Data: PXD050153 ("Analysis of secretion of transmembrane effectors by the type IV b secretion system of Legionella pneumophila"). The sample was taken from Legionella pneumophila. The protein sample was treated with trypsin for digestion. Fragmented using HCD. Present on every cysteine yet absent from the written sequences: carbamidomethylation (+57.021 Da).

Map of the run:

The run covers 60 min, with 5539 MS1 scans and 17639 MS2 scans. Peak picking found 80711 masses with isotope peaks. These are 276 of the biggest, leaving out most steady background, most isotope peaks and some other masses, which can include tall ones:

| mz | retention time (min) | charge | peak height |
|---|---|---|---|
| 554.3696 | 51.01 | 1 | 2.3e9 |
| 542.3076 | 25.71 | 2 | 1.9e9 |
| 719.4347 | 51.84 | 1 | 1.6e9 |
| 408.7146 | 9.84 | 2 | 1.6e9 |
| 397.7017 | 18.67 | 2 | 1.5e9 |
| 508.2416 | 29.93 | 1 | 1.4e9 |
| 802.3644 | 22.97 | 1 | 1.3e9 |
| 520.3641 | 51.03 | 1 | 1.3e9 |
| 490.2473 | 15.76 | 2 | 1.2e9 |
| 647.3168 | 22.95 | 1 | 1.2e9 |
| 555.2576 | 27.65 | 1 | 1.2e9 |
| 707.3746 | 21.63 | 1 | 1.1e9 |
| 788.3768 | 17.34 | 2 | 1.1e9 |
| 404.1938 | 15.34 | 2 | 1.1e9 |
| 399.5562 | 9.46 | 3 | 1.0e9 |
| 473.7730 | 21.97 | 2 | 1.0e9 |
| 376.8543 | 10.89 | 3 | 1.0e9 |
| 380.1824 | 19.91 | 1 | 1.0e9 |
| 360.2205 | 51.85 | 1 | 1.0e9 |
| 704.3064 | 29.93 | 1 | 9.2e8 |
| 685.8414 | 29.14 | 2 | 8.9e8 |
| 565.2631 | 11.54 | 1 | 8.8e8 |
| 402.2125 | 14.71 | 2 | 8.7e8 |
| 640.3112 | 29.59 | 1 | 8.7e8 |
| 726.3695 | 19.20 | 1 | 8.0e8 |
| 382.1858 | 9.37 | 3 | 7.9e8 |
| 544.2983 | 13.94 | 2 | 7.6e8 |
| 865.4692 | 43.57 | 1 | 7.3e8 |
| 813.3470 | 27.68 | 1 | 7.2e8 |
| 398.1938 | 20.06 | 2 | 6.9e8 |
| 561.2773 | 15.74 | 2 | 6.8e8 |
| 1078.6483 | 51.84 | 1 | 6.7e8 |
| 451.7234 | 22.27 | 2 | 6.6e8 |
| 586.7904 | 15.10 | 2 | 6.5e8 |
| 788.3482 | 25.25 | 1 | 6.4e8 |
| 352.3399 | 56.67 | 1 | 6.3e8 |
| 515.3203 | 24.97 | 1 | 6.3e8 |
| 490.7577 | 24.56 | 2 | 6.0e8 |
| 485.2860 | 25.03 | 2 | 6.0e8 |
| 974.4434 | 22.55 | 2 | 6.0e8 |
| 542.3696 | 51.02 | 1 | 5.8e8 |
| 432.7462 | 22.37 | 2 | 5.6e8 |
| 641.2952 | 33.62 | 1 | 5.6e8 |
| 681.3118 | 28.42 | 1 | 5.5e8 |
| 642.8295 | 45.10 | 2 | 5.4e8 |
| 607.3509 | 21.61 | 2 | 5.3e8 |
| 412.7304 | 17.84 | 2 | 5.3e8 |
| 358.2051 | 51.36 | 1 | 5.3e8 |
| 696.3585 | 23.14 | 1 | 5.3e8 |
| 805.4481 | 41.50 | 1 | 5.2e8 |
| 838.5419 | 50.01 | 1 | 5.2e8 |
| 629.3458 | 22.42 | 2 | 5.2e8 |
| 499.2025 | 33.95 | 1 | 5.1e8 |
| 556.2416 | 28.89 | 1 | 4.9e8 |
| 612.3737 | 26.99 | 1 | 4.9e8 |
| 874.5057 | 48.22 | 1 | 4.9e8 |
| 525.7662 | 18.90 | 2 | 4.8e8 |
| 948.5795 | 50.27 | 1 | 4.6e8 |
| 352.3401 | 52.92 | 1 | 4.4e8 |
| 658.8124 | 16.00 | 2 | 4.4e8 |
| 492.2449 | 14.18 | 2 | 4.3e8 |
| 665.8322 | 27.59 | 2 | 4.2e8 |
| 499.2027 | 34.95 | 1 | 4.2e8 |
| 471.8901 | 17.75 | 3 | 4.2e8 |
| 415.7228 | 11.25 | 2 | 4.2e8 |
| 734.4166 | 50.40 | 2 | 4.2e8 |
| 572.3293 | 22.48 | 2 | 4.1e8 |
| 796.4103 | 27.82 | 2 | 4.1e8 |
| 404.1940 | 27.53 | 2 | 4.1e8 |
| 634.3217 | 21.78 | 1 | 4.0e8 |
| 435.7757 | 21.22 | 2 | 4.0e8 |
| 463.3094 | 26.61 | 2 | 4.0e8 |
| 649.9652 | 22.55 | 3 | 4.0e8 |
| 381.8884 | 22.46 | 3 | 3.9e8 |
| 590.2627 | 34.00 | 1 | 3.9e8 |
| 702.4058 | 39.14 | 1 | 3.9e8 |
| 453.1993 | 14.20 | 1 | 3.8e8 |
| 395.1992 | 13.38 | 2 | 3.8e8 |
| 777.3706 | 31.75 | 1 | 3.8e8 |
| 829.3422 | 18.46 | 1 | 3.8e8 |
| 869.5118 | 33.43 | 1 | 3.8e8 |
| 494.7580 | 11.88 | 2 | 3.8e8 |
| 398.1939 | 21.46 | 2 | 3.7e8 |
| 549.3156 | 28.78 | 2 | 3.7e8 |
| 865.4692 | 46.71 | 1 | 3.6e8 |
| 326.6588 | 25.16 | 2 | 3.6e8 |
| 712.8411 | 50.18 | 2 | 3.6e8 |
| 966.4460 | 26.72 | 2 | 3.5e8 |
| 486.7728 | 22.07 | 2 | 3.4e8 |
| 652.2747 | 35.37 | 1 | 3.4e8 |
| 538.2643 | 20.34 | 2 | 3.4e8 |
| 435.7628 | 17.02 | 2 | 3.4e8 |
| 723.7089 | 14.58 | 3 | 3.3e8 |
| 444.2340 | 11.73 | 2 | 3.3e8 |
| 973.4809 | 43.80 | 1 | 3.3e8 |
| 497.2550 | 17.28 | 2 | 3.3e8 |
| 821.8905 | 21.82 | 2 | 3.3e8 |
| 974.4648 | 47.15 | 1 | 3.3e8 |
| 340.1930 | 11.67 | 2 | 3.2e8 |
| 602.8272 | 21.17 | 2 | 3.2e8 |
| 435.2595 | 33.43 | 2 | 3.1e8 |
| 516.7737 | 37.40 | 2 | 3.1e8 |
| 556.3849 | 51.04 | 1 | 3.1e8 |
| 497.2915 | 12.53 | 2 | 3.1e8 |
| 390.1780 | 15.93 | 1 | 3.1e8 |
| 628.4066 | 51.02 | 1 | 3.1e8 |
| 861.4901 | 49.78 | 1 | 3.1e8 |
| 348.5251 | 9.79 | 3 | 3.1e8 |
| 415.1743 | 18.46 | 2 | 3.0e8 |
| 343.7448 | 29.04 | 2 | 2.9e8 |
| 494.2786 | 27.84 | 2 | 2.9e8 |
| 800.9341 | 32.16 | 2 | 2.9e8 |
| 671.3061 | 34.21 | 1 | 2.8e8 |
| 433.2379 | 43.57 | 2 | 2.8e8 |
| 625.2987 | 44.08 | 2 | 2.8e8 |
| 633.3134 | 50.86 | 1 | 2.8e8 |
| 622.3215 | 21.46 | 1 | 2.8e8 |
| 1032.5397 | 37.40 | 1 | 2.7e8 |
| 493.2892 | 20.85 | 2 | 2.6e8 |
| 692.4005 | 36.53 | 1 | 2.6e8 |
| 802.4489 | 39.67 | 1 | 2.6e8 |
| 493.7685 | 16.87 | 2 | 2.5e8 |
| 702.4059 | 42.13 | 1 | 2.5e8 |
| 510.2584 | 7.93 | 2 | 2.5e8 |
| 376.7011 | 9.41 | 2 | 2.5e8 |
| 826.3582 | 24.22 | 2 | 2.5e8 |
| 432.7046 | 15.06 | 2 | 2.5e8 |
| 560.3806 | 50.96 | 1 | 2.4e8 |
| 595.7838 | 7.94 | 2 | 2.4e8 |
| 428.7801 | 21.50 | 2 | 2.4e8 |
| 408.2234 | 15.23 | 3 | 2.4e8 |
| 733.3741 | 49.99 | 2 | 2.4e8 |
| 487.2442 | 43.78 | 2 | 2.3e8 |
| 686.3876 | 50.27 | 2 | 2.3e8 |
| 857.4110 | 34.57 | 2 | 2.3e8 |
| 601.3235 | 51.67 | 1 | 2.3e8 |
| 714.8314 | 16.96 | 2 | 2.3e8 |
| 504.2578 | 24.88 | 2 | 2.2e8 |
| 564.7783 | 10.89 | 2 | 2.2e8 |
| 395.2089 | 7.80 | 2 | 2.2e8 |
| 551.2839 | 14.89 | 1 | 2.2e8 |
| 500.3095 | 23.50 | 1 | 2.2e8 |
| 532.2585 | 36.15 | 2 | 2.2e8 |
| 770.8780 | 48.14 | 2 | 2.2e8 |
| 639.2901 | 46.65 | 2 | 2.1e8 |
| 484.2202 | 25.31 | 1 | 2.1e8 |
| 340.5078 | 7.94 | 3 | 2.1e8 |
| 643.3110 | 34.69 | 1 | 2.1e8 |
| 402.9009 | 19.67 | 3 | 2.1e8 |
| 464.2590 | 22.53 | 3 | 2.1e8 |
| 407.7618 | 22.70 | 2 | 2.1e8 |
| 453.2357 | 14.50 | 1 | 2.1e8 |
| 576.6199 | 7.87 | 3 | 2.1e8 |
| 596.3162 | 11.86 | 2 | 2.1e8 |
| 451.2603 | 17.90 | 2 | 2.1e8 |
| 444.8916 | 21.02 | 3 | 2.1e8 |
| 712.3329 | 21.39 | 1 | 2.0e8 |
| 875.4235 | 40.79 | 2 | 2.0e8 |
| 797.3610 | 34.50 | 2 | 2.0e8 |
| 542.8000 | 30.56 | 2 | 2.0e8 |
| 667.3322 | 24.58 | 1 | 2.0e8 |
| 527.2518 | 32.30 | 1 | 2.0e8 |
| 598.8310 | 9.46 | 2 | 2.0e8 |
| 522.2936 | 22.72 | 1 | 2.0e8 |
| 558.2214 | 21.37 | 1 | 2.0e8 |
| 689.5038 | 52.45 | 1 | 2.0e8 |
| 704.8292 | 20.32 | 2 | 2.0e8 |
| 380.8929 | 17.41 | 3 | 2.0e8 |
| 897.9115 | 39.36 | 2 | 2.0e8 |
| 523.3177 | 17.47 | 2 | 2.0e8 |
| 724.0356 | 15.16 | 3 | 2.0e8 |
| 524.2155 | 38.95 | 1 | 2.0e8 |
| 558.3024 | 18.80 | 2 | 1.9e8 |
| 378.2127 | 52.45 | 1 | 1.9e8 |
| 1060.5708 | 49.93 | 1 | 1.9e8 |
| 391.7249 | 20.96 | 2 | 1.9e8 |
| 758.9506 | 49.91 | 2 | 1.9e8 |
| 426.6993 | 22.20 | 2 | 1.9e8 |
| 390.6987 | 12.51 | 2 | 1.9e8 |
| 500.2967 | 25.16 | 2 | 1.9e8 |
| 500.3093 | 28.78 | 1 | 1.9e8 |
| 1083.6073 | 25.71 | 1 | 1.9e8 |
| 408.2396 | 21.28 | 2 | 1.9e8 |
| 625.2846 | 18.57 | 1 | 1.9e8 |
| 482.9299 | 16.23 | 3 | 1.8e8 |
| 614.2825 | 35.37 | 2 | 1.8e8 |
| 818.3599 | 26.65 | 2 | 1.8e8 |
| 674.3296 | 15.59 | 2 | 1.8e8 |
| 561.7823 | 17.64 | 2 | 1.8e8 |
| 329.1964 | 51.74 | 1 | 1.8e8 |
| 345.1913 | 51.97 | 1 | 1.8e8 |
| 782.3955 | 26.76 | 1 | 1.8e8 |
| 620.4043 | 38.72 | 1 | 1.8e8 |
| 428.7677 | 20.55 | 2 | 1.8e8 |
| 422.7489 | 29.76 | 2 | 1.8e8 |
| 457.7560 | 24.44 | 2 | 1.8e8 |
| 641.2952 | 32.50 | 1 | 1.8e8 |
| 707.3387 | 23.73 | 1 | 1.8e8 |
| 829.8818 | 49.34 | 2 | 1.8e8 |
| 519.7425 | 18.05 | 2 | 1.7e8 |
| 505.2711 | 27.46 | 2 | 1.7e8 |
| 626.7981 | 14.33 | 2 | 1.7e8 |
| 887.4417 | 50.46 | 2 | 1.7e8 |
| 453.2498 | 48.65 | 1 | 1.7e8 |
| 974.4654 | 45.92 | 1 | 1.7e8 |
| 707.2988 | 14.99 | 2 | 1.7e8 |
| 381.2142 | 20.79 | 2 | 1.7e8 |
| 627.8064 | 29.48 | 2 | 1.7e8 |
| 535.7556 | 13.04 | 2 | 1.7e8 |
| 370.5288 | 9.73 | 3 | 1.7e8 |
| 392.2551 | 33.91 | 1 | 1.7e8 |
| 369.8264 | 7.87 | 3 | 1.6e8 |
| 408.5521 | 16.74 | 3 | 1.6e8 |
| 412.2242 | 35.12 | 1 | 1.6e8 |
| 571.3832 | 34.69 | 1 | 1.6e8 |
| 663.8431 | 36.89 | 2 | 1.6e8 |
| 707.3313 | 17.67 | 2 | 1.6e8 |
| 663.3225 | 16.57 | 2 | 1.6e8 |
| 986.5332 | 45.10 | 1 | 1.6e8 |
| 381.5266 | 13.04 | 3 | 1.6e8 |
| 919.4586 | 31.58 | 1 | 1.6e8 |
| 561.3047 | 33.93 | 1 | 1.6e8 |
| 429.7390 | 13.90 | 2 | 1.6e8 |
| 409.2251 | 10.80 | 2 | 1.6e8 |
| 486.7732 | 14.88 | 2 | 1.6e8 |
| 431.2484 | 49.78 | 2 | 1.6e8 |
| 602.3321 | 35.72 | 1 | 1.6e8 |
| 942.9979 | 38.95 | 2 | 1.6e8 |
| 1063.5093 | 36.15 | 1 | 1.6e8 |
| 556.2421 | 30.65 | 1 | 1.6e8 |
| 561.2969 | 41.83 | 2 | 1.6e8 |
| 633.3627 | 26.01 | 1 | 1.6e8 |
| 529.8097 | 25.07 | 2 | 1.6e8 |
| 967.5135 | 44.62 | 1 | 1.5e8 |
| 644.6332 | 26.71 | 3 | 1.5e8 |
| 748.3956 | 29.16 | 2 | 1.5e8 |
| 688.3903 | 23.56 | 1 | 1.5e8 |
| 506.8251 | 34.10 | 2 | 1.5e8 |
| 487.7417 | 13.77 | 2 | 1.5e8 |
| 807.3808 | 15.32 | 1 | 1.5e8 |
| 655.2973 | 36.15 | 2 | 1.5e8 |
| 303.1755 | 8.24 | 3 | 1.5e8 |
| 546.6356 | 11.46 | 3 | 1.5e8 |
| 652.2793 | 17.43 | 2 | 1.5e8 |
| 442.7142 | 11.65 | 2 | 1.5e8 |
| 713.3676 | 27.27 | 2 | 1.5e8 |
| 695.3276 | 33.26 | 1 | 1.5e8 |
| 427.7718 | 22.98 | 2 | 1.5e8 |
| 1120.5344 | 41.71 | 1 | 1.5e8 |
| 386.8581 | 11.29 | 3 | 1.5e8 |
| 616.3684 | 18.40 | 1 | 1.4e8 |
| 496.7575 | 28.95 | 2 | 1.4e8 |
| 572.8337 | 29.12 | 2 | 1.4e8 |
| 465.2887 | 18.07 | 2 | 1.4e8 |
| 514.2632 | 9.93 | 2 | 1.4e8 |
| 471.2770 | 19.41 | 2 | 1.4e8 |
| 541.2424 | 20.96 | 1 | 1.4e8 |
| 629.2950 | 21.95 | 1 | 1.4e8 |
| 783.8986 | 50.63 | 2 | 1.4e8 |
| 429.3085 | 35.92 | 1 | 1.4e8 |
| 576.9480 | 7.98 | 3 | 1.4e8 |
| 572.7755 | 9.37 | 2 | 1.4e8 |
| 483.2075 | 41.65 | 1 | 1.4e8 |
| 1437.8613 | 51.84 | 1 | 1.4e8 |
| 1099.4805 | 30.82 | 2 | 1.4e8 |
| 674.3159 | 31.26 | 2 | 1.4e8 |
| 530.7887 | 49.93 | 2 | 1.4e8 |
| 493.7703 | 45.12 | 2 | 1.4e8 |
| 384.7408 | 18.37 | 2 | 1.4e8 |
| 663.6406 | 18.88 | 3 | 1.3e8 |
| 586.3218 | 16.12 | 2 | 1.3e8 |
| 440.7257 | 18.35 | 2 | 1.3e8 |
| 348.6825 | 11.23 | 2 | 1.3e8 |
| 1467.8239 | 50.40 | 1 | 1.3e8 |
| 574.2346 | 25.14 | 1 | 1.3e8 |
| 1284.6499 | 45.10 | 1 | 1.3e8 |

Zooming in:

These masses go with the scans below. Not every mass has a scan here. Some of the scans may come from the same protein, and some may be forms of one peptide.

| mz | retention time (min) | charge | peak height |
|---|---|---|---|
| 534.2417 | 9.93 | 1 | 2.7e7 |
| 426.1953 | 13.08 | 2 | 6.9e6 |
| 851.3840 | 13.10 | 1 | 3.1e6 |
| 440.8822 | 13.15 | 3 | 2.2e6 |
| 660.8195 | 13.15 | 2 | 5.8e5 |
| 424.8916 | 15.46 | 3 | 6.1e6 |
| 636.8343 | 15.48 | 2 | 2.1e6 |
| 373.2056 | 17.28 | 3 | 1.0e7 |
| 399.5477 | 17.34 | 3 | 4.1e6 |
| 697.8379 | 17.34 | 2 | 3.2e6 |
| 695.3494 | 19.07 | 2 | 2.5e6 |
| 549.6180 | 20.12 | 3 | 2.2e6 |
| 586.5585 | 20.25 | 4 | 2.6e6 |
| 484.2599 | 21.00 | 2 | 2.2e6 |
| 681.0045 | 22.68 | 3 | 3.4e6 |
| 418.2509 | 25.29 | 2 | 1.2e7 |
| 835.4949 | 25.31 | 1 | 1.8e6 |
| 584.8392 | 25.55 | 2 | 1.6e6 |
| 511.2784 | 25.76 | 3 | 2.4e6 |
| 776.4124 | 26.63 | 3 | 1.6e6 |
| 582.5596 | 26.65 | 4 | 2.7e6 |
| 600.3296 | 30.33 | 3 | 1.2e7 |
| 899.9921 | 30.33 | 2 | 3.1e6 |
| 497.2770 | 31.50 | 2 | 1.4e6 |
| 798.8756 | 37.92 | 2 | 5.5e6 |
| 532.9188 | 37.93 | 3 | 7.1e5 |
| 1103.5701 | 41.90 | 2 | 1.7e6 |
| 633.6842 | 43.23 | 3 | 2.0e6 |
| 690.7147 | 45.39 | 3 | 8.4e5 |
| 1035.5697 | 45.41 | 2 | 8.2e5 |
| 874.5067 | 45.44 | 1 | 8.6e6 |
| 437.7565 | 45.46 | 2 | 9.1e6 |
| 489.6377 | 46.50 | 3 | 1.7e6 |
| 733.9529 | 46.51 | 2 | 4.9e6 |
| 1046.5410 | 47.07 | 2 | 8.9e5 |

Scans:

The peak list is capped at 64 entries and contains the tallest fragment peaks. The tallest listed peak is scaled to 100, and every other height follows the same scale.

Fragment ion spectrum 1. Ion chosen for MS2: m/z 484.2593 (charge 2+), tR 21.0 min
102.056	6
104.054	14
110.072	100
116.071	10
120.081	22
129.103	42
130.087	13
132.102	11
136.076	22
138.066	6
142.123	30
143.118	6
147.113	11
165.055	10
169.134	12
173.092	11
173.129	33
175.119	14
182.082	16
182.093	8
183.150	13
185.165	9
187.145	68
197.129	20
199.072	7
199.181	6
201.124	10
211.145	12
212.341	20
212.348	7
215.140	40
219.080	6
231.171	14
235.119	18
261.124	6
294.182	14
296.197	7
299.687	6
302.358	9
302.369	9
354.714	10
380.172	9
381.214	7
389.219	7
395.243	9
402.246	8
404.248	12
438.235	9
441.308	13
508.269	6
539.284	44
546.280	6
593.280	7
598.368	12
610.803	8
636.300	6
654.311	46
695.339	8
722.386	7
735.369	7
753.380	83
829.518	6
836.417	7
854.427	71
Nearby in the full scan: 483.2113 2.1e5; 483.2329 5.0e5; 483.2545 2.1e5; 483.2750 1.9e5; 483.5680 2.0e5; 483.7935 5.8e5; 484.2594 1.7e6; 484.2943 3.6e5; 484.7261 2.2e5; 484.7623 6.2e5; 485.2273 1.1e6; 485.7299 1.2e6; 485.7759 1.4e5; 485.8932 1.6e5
Peptide: ITVDTGSFK, probability 99%
Ion assignments:
120.081 Imm-F
129.103 y1-18
130.087 y1-17
147.113 y1
173.129 int TV-28
187.145 a2
197.129 b2-18
201.124 int TV
215.140 b2
294.182 y2
296.197 b3-18
381.214 y3
438.235 y4
539.284 y5
636.300 y6-18
654.311 y6
735.369 y7-18
753.380 y7
836.417 y8-18
854.427 y8

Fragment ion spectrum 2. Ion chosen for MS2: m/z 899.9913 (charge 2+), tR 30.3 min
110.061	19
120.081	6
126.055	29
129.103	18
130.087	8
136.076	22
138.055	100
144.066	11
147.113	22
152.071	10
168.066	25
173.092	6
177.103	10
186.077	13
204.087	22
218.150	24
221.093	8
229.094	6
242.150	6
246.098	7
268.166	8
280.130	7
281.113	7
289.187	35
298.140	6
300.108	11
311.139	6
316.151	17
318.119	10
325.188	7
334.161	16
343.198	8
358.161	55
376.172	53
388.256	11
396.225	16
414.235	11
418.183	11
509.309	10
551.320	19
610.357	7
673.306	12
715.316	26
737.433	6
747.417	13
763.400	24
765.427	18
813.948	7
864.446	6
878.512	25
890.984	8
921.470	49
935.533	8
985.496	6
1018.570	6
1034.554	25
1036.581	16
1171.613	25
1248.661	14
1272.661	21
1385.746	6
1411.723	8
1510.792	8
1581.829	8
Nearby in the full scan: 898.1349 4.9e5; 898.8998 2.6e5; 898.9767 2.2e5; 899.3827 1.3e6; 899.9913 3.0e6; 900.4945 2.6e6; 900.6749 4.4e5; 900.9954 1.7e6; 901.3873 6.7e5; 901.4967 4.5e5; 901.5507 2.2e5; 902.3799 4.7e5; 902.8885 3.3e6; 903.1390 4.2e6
Peptide: ATIGALTHIGTPDYVAAK, probability 99%
Ion assignments:
129.103 y1-18
130.087 y1-17
136.076 Imm-Y
147.113 y1
173.092 b2
218.150 y2
242.150 int IGA
268.166 b3-18
289.187 y3
325.188 b4-18
343.198 b4
388.256 y4
396.225 b5-18
414.235 b5
509.309 b6-18
551.320 y5
610.357 b7-18
737.433 a8
747.417 b8-18
763.400 y7
765.427 b8
813.948 y16^2
864.446 y8
878.512 b9
890.984 prec-18^2
921.470 y9
935.533 b10
1018.570 b11-18
1034.554 y10
1036.581 b11
1171.613 y11
1248.661 b13
1272.661 y12
1385.746 y13
1411.723 b14
1510.792 b15
1581.829 b16

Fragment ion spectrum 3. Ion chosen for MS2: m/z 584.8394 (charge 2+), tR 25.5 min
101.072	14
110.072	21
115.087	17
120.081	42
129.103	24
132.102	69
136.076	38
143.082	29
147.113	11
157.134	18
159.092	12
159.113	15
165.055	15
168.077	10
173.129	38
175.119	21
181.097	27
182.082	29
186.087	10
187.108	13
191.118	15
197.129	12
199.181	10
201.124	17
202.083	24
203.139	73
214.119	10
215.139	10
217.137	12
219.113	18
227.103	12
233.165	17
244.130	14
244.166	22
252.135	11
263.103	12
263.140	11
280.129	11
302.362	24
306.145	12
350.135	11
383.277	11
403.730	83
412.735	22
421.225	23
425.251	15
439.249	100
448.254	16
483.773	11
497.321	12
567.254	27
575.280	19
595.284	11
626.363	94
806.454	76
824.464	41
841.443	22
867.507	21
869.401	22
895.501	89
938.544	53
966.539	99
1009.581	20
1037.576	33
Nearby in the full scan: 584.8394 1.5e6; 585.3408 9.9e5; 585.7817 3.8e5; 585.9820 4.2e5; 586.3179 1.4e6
Peptide: RIINEPTAAAL, probability 99%
Ion assignments:
115.087 int AA-28
132.102 y1
143.082 int AA
203.139 y2
214.119 int AAA
227.103 int EP
244.130 int TAA
383.277 b3
403.730 b7-18^2
412.735 b7^2
439.249 b8-18^2
448.254 b8^2
483.773 b9^2
497.321 b4
626.363 b5
806.454 b7-18
824.464 b7
867.507 a8
895.501 b8
938.544 a9
966.539 b9
1009.581 a10
1037.576 b10

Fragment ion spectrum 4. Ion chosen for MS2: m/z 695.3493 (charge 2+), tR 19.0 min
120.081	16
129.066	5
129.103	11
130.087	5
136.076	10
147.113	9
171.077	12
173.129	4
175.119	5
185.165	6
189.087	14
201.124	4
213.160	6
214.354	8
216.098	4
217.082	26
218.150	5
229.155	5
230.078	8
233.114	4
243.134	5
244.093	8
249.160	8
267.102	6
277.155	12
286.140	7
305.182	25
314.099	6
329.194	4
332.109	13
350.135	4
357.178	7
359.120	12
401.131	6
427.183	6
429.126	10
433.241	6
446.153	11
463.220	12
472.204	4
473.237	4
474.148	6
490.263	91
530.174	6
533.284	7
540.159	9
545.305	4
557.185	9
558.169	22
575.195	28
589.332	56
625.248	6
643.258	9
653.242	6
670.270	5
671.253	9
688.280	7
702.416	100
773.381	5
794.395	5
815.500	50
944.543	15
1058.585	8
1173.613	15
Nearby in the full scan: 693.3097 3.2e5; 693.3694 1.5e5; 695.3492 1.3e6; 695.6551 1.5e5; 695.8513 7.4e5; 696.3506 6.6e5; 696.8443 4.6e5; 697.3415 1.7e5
Peptide: TDDNEILVGQSAK, probability 99%
Ion assignments:
129.103 y1-18
130.087 y1-17
147.113 y1
185.165 int LV-28
189.087 a2
201.124 y2-17
213.160 int LV
216.098 int QS
217.082 b2
218.150 y2
230.078 int DN
243.134 int EI
244.093 int NE
305.182 y3
314.099 b3-18
332.109 b3
357.178 int NEI
359.120 int DNE
429.126 b4-17
433.241 y4
446.153 b4
472.204 int DNEI
473.237 y5-17
474.148 int DDNE
490.263 y5
557.185 b5-18
558.169 b5-17
575.195 b5
589.332 y6
670.270 b6-18
671.253 b6-17
688.280 b6
702.416 y7
815.500 y8
944.543 y9
1058.585 y10
1173.613 y11

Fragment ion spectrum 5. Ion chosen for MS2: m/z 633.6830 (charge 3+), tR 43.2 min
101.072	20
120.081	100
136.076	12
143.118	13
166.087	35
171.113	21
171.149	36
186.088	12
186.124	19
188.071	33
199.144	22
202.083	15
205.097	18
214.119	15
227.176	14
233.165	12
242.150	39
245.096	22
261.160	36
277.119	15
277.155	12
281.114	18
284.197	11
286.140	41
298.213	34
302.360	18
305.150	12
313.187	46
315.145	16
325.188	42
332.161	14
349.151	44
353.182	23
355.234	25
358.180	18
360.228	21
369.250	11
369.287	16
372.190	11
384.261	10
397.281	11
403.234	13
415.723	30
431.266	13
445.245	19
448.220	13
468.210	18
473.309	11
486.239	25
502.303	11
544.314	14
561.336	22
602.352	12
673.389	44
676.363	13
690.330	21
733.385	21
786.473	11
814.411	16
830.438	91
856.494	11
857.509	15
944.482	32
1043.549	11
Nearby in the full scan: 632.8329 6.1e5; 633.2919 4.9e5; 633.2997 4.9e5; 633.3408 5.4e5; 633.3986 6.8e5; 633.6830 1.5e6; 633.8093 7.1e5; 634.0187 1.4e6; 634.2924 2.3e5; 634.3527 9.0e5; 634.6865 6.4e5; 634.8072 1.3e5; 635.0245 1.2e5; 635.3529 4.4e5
Peptide: VVNVPSFLVNPGDTVSVR, probability 90%
Ion assignments:
120.081 Imm-F
171.149 a2
199.144 b2
313.187 b3
332.161 int PSF
360.228 int FLV
415.723 y8^2
445.245 int PSFL
544.314 y5-17
561.336 y5
676.363 y6
733.385 y7
830.438 y8
856.494 b8
944.482 y9
1043.549 y10

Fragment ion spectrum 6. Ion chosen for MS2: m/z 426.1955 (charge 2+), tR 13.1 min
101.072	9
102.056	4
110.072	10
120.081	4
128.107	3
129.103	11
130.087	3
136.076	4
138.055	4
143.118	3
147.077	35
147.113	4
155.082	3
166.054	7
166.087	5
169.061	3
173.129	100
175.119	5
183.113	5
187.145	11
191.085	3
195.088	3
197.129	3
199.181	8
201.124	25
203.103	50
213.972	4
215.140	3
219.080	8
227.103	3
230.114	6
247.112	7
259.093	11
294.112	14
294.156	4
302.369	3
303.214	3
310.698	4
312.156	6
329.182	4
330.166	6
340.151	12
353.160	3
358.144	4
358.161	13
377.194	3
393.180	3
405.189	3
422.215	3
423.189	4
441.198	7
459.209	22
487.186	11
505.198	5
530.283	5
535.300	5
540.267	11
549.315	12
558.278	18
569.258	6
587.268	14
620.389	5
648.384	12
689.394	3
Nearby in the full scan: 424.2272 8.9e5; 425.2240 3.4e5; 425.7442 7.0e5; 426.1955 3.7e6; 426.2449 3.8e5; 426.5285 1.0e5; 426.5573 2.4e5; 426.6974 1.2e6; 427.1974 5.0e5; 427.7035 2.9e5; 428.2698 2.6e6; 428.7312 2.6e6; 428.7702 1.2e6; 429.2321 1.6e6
Peptide: TVEEVM[Oxidation]AG, probability 85%
Ion assignments:
102.056 Imm-E
147.077 y2
173.129 a2
183.113 b2-18
191.085 int M[Oxidation]A-28
201.124 b2
219.080 int M[Oxidation]A
230.114 y3-64
247.112 int VM[Oxidation]
259.093 int EE
294.112 y3
312.156 b3-18
329.182 y4-64
330.166 b3
340.151 int VEE-18
358.161 int VEE
393.180 y4
441.198 b4-18
459.209 b4
505.198 int EEVM[Oxidation]
530.283 a5
540.267 b5-18
558.278 b5
587.268 y6-64

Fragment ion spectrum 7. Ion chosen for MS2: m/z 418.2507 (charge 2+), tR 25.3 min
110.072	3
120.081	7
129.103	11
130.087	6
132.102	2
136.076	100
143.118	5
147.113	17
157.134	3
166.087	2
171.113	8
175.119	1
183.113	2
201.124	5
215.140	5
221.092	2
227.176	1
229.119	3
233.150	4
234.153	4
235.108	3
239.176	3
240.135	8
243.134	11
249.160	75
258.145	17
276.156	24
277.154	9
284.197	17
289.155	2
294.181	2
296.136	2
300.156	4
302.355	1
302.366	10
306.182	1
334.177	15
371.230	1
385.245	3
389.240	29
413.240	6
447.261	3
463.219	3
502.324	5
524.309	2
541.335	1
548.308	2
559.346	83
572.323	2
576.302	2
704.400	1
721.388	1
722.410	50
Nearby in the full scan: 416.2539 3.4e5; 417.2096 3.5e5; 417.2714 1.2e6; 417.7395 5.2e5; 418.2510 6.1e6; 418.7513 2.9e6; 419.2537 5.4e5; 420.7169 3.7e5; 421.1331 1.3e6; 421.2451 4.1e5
Peptide: LYGILEK, probability 99%
Ion assignments:
129.103 y1-18
130.087 y1-17
136.076 Imm-Y
143.118 int GI-28
147.113 y1
171.113 int GI
215.140 int LE-28
221.092 int YG
227.176 int IL
243.134 int LE
249.160 a2
258.145 y2-18
276.156 y2
277.154 b2
284.197 int GIL
306.182 a3
334.177 b3
371.230 y3-18
389.240 y3
413.240 int GILE
447.261 b4
502.324 y4
541.335 y5-18
559.346 y5
704.400 y6-18
722.410 y6

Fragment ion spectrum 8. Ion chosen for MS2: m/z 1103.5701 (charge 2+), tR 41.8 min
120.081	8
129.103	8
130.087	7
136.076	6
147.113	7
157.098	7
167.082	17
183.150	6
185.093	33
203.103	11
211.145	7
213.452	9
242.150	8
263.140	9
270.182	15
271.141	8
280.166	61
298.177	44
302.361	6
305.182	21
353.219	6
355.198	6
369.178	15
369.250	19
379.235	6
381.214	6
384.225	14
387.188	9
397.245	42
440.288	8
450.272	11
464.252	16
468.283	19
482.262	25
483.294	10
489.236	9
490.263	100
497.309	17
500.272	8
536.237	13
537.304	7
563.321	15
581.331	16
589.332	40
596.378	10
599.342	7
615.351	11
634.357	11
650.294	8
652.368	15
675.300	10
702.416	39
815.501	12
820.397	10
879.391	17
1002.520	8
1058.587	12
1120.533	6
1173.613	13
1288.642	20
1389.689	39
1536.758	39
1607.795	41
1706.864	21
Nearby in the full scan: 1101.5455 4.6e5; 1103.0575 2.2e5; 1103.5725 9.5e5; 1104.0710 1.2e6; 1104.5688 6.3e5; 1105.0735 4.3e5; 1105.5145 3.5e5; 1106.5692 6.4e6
Relative to scan 4, this peptide measures about 816.44 Da heavier. The peaks in common include that scan's y1, y3, y5, y6, y7, y8, y10 and y11.
Peptide: TTPSIVAFTDDNEILVGQSAK, probability 99%
Ion assignments:
120.081 Imm-F
129.103 y1-18
130.087 y1-17
147.113 y1
157.098 int VG
185.093 b2-18
203.103 b2
270.182 int LVG
280.166 int PSI-18
298.177 int PSI
305.182 y3
369.178 b4-18
387.188 b4
397.245 int PSIV
468.283 int PSIVA
482.262 b5-18
490.263 y5
500.272 b5
581.331 b6-18
589.332 y6
599.342 b6
615.351 int PSIVAF
652.368 b7-18
702.416 y7
815.501 y8
1002.520 y19^2
1058.587 y10
1173.613 y11
1288.642 y12
1389.689 y13
1536.758 y14
1607.795 y15
1706.864 y16

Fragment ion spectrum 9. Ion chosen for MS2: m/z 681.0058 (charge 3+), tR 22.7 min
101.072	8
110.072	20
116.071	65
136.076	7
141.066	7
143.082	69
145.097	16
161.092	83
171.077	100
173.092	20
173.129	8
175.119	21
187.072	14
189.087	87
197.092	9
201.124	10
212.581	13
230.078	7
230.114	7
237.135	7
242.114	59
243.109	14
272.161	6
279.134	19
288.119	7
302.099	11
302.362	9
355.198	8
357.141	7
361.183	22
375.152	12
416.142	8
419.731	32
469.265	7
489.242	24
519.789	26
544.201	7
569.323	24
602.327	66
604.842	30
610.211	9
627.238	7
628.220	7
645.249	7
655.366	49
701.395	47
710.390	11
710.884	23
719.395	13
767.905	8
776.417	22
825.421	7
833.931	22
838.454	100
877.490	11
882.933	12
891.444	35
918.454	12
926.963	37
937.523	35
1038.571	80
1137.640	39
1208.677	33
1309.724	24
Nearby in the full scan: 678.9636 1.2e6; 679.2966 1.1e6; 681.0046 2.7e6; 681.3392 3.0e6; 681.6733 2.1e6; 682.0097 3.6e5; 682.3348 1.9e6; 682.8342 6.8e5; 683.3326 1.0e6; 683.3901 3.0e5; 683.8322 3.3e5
Peptide: STADDNQTAVTVHVLQGER, probability 99%
Ion assignments:
101.072 Imm-Q
110.072 Imm-H
145.097 int TA-28
161.092 a2
171.077 b2-18
173.092 int TA
173.129 int VT-28
175.119 y1
187.072 int AD
189.087 b2
201.124 int VT
230.078 int DN
230.114 int QT
237.135 int VH
242.114 b3-18
243.109 int NQ
272.161 int TAV
288.119 int TAD
302.099 int ADD
357.141 b4-18
361.183 y3
375.152 b4
416.142 int ADDN
419.731 y7^2
469.265 y8^2
489.242 y4
519.789 y9^2
569.323 y10^2
602.327 y5
604.842 y11^2
655.366 y12^2
701.395 y6
710.390 y13-18^2
710.884 y13-17^2
719.395 y13^2
767.905 y14-17^2
776.417 y14^2
825.421 y15-17^2
833.931 y15^2
838.454 y7
882.933 y16-17^2
891.444 y16^2
918.454 y17-17^2
926.963 y17^2
937.523 y8
1038.571 y9
1137.640 y10
1208.677 y11
1309.724 y12

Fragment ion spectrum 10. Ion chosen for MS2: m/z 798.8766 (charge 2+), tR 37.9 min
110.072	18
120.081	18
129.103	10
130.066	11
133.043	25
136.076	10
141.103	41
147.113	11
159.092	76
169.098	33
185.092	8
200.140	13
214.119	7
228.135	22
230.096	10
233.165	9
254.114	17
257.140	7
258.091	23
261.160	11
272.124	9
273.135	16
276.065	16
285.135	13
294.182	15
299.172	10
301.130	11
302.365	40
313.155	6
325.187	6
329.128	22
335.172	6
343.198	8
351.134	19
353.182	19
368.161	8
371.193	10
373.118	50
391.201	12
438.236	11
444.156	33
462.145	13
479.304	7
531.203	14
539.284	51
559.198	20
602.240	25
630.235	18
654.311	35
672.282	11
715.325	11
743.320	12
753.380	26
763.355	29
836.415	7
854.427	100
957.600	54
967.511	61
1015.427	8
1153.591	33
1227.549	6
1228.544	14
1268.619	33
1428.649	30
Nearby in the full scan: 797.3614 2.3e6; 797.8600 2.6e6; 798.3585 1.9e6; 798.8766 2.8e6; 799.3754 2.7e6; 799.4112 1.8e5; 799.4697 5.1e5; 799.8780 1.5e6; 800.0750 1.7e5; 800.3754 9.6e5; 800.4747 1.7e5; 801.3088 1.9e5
Against scan 1, the neutral mass is about 629.23 Da heavier. Shared peaks include scan 1's y1, y2, y4, y5, y6, y7 and y8.
Peptide: APCDWITVDTGSFK, probability 99%
Ion assignments:
120.081 Imm-F
129.103 y1-18
133.043 Imm-C(cam)
141.103 a2
147.113 y1
159.092 Imm-W
169.098 b2
230.096 int PC-28
258.091 int PC
276.065 int CD
294.182 y2
301.130 a3
329.128 b3
373.118 int PCD
438.236 y4
444.156 b4
462.145 int CDW
539.284 y5
559.198 int PCDW
602.240 a5
630.235 b5
654.311 y6
672.282 int PCDWI
715.325 a6
743.320 b6
753.380 y7
763.355 y13^2
836.415 y8-18
854.427 y8
967.511 y9
1153.591 y10
1268.619 y11
1428.649 y12

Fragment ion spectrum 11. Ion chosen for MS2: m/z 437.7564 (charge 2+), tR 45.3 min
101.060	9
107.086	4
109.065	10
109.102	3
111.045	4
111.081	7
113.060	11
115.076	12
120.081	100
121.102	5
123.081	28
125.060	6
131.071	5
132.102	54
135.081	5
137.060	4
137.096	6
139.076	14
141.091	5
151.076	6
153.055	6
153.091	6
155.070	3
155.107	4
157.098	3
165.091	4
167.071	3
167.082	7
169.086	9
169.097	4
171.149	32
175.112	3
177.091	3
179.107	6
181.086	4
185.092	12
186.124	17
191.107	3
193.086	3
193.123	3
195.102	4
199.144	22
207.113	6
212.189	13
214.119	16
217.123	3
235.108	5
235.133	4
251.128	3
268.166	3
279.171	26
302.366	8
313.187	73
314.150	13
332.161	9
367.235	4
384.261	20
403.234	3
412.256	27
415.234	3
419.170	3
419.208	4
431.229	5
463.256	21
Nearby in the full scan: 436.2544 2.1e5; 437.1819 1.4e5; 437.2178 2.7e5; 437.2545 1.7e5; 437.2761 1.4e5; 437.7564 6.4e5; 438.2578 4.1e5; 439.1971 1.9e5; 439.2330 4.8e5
Peptide: VVNVPSFL, probability 95%
Ion assignments:
120.081 Imm-F
132.102 y1
157.098 int PS-28
167.082 int PS-18
171.149 a2
185.092 int PS
186.124 int VN-28
199.144 b2
207.113 int SF-28
214.119 int VN
235.108 int SF
279.171 y2
313.187 b3
314.150 int PSF-18
332.161 int PSF
384.261 a4
412.256 b4
431.229 int VPSF
463.256 y4

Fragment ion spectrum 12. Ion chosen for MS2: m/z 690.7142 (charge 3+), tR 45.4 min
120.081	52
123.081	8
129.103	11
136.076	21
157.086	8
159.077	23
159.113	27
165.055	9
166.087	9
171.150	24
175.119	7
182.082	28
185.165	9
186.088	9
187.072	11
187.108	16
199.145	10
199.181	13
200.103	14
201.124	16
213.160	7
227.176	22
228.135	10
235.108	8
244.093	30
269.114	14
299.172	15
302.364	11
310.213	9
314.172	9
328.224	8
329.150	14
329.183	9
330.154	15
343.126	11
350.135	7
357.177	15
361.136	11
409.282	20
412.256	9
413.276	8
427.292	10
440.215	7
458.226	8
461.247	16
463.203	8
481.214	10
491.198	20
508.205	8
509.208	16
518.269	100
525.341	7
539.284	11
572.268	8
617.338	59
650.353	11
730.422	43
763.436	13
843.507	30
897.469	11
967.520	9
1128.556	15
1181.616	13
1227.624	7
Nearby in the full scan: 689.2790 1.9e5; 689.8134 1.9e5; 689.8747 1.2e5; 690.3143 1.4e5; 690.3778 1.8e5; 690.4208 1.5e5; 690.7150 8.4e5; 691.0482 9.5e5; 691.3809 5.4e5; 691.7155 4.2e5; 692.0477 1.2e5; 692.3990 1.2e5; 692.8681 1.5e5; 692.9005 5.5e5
Peptide: DAGLTVSQINEVILVGGQTR, probability 99%
Ion assignments:
159.077 a2
175.119 y1
187.072 b2
244.093 b3
329.183 a4
357.177 b4
440.215 b5-18
458.226 b5
461.247 y4
518.269 y5
539.284 b6-18
617.338 y6
730.422 y7
843.507 y8
1128.556 b11
1227.624 b12

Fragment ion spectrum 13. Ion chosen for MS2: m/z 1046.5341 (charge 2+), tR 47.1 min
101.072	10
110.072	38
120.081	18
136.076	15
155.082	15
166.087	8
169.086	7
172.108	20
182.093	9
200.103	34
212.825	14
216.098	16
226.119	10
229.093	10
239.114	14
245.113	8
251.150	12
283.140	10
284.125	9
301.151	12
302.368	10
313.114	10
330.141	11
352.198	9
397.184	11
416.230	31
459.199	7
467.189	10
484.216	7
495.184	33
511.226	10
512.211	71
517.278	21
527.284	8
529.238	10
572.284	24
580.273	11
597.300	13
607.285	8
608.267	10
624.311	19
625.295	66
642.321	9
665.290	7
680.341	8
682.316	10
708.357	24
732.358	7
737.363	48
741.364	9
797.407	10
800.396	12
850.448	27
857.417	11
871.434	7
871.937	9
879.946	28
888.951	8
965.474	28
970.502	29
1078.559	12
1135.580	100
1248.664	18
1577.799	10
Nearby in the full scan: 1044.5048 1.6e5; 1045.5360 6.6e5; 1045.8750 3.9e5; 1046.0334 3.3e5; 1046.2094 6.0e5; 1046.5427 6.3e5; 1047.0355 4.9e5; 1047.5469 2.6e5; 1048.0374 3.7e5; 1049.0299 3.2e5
Peptide: unknown

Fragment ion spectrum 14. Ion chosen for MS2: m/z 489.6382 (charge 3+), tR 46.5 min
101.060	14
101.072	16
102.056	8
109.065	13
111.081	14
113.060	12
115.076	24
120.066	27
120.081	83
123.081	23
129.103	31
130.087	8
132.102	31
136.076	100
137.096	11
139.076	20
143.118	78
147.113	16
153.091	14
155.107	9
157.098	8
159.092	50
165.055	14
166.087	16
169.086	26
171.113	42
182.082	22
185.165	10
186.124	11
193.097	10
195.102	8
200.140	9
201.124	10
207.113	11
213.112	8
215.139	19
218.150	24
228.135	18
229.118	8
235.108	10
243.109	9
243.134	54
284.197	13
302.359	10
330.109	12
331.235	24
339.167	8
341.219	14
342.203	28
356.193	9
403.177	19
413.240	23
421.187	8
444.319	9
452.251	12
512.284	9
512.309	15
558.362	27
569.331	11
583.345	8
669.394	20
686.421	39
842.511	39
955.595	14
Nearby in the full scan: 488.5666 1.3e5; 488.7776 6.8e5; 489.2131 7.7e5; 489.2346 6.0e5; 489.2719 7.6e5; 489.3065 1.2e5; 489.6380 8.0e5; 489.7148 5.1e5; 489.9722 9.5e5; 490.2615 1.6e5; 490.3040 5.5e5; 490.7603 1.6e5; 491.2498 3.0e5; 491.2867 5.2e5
Peptide: AVLEVLGVQNILAK, probability 99%
Ion assignments:
101.072 Imm-Q
102.056 Imm-E
129.103 y1-18
130.087 y1-17
143.118 a2
147.113 y1
171.113 b2
200.140 y2-18
201.124 y2-17
218.150 y2
284.197 b3
331.235 y3
341.219 int NIL
342.203 int VLE
356.193 int QNI
413.240 b4
444.319 y4
512.309 b5
558.362 y5
669.394 y6-17
686.421 y6
842.511 y8
955.595 y9

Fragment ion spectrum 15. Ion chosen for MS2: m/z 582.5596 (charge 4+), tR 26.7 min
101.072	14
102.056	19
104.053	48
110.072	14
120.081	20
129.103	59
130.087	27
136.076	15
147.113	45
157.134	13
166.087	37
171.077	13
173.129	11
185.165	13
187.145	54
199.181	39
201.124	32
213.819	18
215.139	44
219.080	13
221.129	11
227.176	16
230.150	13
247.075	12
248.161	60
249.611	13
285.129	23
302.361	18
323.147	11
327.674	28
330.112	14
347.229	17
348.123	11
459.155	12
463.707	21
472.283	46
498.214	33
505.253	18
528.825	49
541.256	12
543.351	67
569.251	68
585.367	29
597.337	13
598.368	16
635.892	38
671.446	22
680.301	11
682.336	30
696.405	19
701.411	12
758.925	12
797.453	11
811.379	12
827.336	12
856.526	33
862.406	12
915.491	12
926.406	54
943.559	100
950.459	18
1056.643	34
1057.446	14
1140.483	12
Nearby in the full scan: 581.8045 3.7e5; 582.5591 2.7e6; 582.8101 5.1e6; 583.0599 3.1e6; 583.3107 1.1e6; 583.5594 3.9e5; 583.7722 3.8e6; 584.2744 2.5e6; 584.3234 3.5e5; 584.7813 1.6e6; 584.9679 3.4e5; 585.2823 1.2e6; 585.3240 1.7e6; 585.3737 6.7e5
Peptide: VM[Oxidation]NHAIEDMTLISGQKPVVTK, probability 99%
Ion assignments:
101.072 Imm-Q
102.056 Imm-E
104.053 Imm-M
110.072 Imm-H
129.103 y1-18
130.087 y1-17
147.113 y1
173.129 int IS-28
199.181 int LI-28
201.124 int IS
215.139 y4-17^2
219.080 int DM-28
227.176 int LI
230.150 y2-18
247.075 int DM
248.161 y2
249.611 b4^2
285.129 b5^2
323.147 int NHA
330.112 int DMT-18
347.229 y3
348.123 int DMT
463.707 b8^2
472.283 y9^2
498.214 b4
505.253 b5-64
528.825 y10^2
541.256 a5
543.351 y5
569.251 b5
585.367 y11^2
635.892 y12^2
671.446 y6
682.336 b6
701.411 y13^2
758.925 y14^2
811.379 b7
856.526 y8
862.406 b8-64
926.406 b8
943.559 y9
1056.643 y10
1057.446 b9
1140.483 b10-18

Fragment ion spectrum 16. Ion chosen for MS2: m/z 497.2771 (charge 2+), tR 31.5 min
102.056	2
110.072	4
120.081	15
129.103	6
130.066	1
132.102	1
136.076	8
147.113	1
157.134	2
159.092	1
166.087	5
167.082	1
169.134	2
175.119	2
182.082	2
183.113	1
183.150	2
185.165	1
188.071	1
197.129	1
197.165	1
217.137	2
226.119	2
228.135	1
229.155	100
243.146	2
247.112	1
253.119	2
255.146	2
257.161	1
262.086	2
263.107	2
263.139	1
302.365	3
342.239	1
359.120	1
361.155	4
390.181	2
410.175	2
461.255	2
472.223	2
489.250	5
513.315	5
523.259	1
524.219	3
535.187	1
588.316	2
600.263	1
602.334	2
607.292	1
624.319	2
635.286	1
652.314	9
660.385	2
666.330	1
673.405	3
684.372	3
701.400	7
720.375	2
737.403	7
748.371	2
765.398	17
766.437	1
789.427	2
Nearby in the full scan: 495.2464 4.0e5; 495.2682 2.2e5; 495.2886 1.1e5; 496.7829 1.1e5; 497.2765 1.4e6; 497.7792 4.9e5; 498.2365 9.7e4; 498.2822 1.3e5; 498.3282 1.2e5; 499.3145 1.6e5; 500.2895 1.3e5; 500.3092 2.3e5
Peptide: KNM[Oxidation]VYIPL, probability 99%
Ion assignments:
132.102 y1
136.076 Imm-Y
226.119 b2-17
229.155 y2
243.146 b2
247.112 int M[Oxidation]V
262.086 int NM[Oxidation]
263.139 int VY
342.239 y3
361.155 int NM[Oxidation]V
390.181 b3
410.175 int M[Oxidation]VY
461.255 a4
472.223 b4-17
489.250 b4
523.259 int M[Oxidation]VYI
524.219 int NM[Oxidation]VY
588.316 b5-64
624.319 a5
635.286 b5-17
652.314 b5
701.400 b6-64
737.403 a6
748.371 b6-17
765.398 b6

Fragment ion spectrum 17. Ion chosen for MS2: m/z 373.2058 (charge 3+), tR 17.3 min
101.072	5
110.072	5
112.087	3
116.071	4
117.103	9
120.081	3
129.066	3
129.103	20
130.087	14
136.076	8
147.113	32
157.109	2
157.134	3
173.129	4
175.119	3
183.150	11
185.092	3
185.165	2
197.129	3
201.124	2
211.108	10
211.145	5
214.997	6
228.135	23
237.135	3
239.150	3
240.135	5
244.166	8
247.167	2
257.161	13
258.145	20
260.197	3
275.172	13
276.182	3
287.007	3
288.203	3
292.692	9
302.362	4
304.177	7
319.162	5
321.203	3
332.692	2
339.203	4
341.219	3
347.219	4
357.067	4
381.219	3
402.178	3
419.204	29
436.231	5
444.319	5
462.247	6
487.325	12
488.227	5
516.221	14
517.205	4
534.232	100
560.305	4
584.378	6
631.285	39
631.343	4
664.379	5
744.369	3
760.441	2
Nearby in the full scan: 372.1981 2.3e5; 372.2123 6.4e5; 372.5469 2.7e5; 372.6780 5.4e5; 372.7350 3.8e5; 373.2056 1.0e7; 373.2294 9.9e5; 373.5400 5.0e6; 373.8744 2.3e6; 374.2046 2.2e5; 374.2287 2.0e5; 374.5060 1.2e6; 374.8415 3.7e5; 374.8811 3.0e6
Peptide: RFDDPIVQK, probability 99%
Ion assignments:
101.072 Imm-Q
112.087 Imm-R-17
120.081 Imm-F
129.103 y1-18
130.087 y1-17
147.113 y1
183.150 int PI-28
211.145 int PI
228.135 int VQ
244.166 y4^2
257.161 y2-18
258.145 y2-17
275.172 y2
276.182 a2
292.692 y5^2
304.177 b2
341.219 int IVQ
402.178 b3-17
419.204 b3
487.325 y4
516.221 b4-18
517.205 b4-17
534.232 b4
584.378 y5
631.285 b5
744.369 b6

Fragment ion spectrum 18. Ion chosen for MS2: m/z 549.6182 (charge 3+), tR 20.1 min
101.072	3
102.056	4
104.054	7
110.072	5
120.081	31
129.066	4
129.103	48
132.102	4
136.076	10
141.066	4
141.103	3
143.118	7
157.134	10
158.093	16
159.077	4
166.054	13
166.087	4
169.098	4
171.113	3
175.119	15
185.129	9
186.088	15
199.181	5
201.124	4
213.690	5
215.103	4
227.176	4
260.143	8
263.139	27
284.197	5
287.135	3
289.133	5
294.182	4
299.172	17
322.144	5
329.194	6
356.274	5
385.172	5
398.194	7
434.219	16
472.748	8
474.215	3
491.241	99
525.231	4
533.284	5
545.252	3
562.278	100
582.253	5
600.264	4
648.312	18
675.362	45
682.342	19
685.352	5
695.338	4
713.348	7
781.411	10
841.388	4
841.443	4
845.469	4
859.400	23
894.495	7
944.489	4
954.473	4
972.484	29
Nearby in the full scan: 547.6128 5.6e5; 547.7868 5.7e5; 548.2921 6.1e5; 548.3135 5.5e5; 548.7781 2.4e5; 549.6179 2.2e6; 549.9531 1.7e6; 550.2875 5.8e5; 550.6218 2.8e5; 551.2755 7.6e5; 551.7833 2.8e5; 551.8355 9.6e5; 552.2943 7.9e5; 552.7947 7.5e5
Peptide: MKPASEGTGIIAGGAMR, probability 98%
Ion assignments:
101.072 int AG-28
102.056 Imm-E
104.054 Imm-M
129.066 int AG
141.066 int AS-18
141.103 int PA-28
143.118 int GI-28
157.134 int IA-28
158.093 y1-17
159.077 int AS
169.098 int PA
171.113 int GI
175.119 y1
185.129 int IA
186.088 int AGG
199.181 int II-28
227.176 int II
260.143 b2
284.197 int GII
289.133 y2-17
299.172 int IAGG
385.172 int PASE
434.219 y4
474.215 y5-17
491.241 y5
545.252 y6-17
562.278 y6
675.362 y7
685.352 y15-18^2
841.388 b9-18
845.469 y9
859.400 b9
944.489 a10
954.473 b10-18
972.484 b10

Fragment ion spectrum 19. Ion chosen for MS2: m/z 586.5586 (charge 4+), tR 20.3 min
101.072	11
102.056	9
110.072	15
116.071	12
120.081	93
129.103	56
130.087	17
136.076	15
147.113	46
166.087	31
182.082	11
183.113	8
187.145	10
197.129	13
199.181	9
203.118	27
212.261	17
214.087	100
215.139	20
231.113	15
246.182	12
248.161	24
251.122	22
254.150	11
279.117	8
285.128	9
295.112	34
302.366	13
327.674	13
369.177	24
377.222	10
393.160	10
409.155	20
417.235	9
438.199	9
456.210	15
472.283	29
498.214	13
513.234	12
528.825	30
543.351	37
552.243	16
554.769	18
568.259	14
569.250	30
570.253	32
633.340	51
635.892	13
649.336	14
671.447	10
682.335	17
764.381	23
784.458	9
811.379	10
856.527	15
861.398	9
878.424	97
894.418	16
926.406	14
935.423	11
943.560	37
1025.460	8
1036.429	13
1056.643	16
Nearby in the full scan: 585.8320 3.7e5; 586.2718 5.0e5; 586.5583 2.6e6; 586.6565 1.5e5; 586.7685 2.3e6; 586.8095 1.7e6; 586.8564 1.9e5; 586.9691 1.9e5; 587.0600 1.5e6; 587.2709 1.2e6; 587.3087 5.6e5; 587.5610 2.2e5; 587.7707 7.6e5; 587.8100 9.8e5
Compared with scan 15, the neutral mass is about 16.00 Da heavier. Recurring here: scan 15's y5, y6, y8, y9, y9^2, y10, y10^2 and y12^2.
Peptide: VM[Oxidation]NHAIEDM[Oxidation]TLISGQKPVVTK, probability 98%
Ion assignments:
101.072 Imm-Q
102.056 Imm-E
110.072 Imm-H
116.071 y2-17^2
129.103 y1-18
130.087 y1-17
147.113 y1
183.113 b2-64
215.139 y4-17^2
248.161 y2
285.128 b5^2
472.283 y9^2
498.214 b4
528.825 y10^2
543.351 y5
569.250 b5
635.892 y12^2
671.447 y6
682.335 b6
811.379 b7
856.527 y8
926.406 b8
943.560 y9
1056.643 y10
Probably co-isolated: FM[Oxidation]NMGAQMVK (2+, m/z 586.77): y2 246.182, b2 295.112, y3 377.222, b3 409.155, y6 633.340, y7 764.381, y8 878.424, y9 1025.460

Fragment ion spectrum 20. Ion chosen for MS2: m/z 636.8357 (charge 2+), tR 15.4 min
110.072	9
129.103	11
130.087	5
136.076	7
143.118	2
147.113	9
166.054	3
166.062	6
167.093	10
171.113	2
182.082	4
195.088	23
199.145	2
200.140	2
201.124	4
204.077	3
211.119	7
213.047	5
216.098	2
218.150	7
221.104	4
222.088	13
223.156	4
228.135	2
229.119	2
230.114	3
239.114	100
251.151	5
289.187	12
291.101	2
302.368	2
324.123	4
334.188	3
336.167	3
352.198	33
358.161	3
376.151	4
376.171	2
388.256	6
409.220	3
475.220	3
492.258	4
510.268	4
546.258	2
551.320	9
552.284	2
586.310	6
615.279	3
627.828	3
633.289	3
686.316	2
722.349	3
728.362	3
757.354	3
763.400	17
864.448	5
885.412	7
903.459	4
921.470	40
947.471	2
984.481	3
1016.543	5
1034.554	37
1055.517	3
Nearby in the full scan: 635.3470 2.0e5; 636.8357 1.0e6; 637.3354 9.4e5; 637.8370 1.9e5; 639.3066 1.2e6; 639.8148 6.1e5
Against scan 2, this peptide measures about 526.31 Da lighter. Shared peaks include scan 2's y2, y3, y4, y5, y7, y8, y9 and y10. Moved by the same mass: that scan's b8 to 239.114 (b2 here), b9 to 352.198 (b3 here), b10 to 409.220 (b4 here), b11 to 510.268 (b5 here), b13 to 722.349 (b7 here).
Peptide: THIGTPDYVAAK, probability 99%
Ion assignments:
110.072 Imm-H
129.103 y1-18
130.087 y1-17
136.076 Imm-Y
143.118 int IG-28
147.113 y1
171.113 int IG
200.140 y2-18
201.124 y2-17
211.119 a2
218.150 y2
221.104 b2-18
223.156 int HI-28
239.114 b2
251.151 int HI
289.187 y3
334.188 b3-18
352.198 b3
376.151 int PDY
388.256 y4
409.220 b4
475.220 int PDYV
492.258 b5-18
510.268 b5
546.258 int PDYVA
551.320 y5
586.310 y11^2
627.828 prec-18^2
722.349 b7
763.400 y7
864.448 y8
885.412 b8
903.459 y9-18
921.470 y9
984.481 b9
1016.543 y10-18
1034.554 y10
1055.517 b10

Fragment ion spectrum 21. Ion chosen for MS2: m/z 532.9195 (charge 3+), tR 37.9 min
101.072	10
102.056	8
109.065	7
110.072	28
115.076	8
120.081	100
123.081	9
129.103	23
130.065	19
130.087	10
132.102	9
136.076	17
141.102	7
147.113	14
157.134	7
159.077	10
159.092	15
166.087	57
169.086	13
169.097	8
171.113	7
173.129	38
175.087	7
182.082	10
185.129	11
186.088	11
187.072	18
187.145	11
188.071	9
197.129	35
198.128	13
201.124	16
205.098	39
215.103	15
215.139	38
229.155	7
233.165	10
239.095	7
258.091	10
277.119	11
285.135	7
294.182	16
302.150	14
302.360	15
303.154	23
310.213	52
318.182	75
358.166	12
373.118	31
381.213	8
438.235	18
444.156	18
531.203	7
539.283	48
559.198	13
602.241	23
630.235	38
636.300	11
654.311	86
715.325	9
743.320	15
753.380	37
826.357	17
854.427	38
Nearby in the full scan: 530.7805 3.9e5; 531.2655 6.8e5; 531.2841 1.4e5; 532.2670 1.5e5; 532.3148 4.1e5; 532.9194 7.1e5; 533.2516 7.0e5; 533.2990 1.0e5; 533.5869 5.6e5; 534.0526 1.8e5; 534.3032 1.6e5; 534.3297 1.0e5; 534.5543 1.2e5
Same neutral mass as scan 10, at another charge and at about the same time. The peaks in common include scan 10's b6, y1, y2, y4, y5, y6, y7 and y8.
Peptide: APCDWITVDTGSFK, probability 99%
Ion assignments:
120.081 Imm-F
129.103 y1-18
130.087 y1-17
141.102 a2
147.113 y1
159.092 Imm-W
169.097 b2
294.182 y2
373.118 int PCD
381.213 y3
438.235 y4
444.156 b4
539.283 y5
559.198 int PCDW
602.241 a5
630.235 b5
636.300 y6-18
654.311 y6
715.325 a6
743.320 b6
753.380 y7
826.357 b7-18
854.427 y8

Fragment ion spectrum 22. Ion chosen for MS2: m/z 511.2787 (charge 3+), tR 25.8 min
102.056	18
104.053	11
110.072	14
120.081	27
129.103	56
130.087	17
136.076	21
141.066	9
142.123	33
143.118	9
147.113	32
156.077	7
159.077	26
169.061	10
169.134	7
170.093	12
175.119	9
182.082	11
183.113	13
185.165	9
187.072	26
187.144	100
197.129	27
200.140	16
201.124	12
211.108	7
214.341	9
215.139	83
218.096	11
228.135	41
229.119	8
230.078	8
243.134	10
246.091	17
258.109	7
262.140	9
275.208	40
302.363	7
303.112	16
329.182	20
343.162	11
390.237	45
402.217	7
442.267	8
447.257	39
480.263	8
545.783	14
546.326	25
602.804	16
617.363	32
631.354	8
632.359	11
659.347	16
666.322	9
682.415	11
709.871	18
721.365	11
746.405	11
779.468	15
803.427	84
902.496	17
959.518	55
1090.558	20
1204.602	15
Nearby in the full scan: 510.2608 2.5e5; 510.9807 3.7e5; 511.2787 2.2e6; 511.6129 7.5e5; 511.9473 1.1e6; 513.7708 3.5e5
Peptide: ITLNMGVGEAVGDKK, probability 99%
Ion assignments:
102.056 Imm-E
104.053 Imm-M
129.103 y1-18
130.087 y1-17
147.113 y1
159.077 int GE-28
169.061 int GE-18
187.072 int GE
187.144 a2
197.129 b2-18
200.140 int LN-28
215.139 b2
218.096 int NM-28
228.135 int LN
246.091 int NM
258.109 int GEA
275.208 y2
303.112 int NMG
329.182 int TLN
343.162 int GVGE
390.237 y3
402.217 y8^2
442.267 b4
447.257 y4
480.263 y10^2
545.783 y11^2
546.326 y5
602.804 y12^2
617.363 y6
659.347 y13^2
709.871 y14^2
746.405 y7
803.427 y8
902.496 y9
959.518 y10
1090.558 y11
1204.602 y12

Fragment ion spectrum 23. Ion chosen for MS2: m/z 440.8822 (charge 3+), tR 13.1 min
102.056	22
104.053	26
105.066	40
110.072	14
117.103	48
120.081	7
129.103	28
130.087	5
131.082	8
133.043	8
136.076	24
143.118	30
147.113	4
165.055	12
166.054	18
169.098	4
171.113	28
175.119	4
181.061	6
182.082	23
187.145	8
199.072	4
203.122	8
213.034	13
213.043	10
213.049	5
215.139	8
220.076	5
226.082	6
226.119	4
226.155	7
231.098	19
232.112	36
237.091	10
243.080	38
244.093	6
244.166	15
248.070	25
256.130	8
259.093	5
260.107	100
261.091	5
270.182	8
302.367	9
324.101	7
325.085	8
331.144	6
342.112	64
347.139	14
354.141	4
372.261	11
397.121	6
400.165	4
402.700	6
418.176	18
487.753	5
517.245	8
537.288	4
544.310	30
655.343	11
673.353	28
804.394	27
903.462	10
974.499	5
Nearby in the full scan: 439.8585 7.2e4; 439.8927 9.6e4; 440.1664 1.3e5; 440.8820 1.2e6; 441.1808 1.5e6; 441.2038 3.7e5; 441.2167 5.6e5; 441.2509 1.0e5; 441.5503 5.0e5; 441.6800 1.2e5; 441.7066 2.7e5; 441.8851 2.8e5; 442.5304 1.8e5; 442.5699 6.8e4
Peptide: SCVAVMEGDKPK, probability 99%
Ion assignments:
102.056 Imm-E
104.053 Imm-M
129.103 y1-18
130.087 y1-17
133.043 Imm-C(cam)
147.113 y1
220.076 a2
226.155 y2-18
244.166 y2
248.070 b2
270.182 int VAV
331.144 int CVA
347.139 b3
372.261 y3
400.165 b4-18
402.700 y7^2
418.176 b4
487.753 y9^2
517.245 b5
537.288 y10^2
544.310 y5
655.343 y6-18
673.353 y6
804.394 y7
903.462 y8
974.499 y9

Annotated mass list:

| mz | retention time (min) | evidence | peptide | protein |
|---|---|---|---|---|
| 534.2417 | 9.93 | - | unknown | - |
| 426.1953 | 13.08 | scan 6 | TVEEVM[Oxidation]AG | rpsE |
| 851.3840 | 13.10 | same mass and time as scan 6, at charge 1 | TVEEVM[Oxidation]AG | rpsE |
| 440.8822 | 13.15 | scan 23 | SCVAVMEGDKPK | dnaK |
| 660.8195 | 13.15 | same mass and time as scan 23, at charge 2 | SCVAVMEGDKPK | dnaK |
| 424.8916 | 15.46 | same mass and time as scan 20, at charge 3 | THIGTPDYVAAK | rpsE |
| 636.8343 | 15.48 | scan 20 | THIGTPDYVAAK | rpsE |
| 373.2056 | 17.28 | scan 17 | RFDDPIVQK | dnaK |
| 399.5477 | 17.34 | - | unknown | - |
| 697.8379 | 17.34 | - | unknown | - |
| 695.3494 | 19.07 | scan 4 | TDDNEILVGQSAK | dnaK |
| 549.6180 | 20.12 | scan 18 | MKPASEGTGIIAGGAMR | rpsE |
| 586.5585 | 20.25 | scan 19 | VM[Oxidation]NHAIEDM[Oxidation]TLISGQKPVVTK | rplE |
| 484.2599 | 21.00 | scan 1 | ITVDTGSFK | rpsD |
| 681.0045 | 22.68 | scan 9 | STADDNQTAVTVHVLQGER | dnaK |
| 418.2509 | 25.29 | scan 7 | LYGILEK | rpsD |
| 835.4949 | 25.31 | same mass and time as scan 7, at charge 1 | LYGILEK | rpsD |
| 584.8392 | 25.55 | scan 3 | RIINEPTAAAL | dnaK |
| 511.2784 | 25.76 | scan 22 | ITLNMGVGEAVGDKK | rplE |
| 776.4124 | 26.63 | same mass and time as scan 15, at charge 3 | VM[Oxidation]NHAIEDMTLISGQKPVVTK | rplE |
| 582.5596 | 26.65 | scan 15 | VM[Oxidation]NHAIEDMTLISGQKPVVTK | rplE |
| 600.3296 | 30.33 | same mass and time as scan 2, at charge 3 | ATIGALTHIGTPDYVAAK | rpsE |
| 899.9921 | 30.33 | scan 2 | ATIGALTHIGTPDYVAAK | rpsE |
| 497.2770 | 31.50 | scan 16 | KNM[Oxidation]VYIPL | rpsE |
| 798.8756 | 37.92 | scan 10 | APCDWITVDTGSFK | rpsD |
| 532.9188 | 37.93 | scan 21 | APCDWITVDTGSFK | rpsD |
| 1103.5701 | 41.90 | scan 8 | TTPSIVAFTDDNEILVGQSAK | dnaK |
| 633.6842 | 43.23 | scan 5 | VVNVPSFLVNPGDTVSVR | rpsD |
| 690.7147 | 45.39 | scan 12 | DAGLTVSQINEVILVGGQTR | dnaK |
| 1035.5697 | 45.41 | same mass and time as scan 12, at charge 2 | DAGLTVSQINEVILVGGQTR | dnaK |
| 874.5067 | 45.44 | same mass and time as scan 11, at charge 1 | VVNVPSFL | rpsD |
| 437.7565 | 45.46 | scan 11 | VVNVPSFL | rpsD |
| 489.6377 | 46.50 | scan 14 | AVLEVLGVQNILAK | rpsE |
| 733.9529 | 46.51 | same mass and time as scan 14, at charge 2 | AVLEVLGVQNILAK | rpsE |
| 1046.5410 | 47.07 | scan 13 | unknown | - |

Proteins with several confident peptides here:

- Scans 1, 5, 7, 10, 11 and 21: 5 peptides of Small ribosomal subunit protein uS4 (rpsD, Q5ZYL9). These scans cover residues 64-70, 129-146 and 166-179 of its 206 residues.
- Scans 2, 6, 14, 16, 18 and 20: 6 peptides of Small ribosomal subunit protein uS5 (rpsE, Q5ZYM6). These scans cover residues 70-77, 97-127, 140-157 and 161-168 of its 168 residues.
- Scans 3, 4, 8, 9, 12, 17 and 23: 7 peptides of Chaperone protein DnaK (dnaK, O32482). These scans cover residues 14-25, 35-55, 76-84, 167-177, 326-345 and 427-445 of its 644 residues.
- Scans 15, 19 and 22: 2 peptides of Large ribosomal subunit protein uL5 (rplE, Q5ZYN1). These scans cover residues 37-72 of its 186 residues.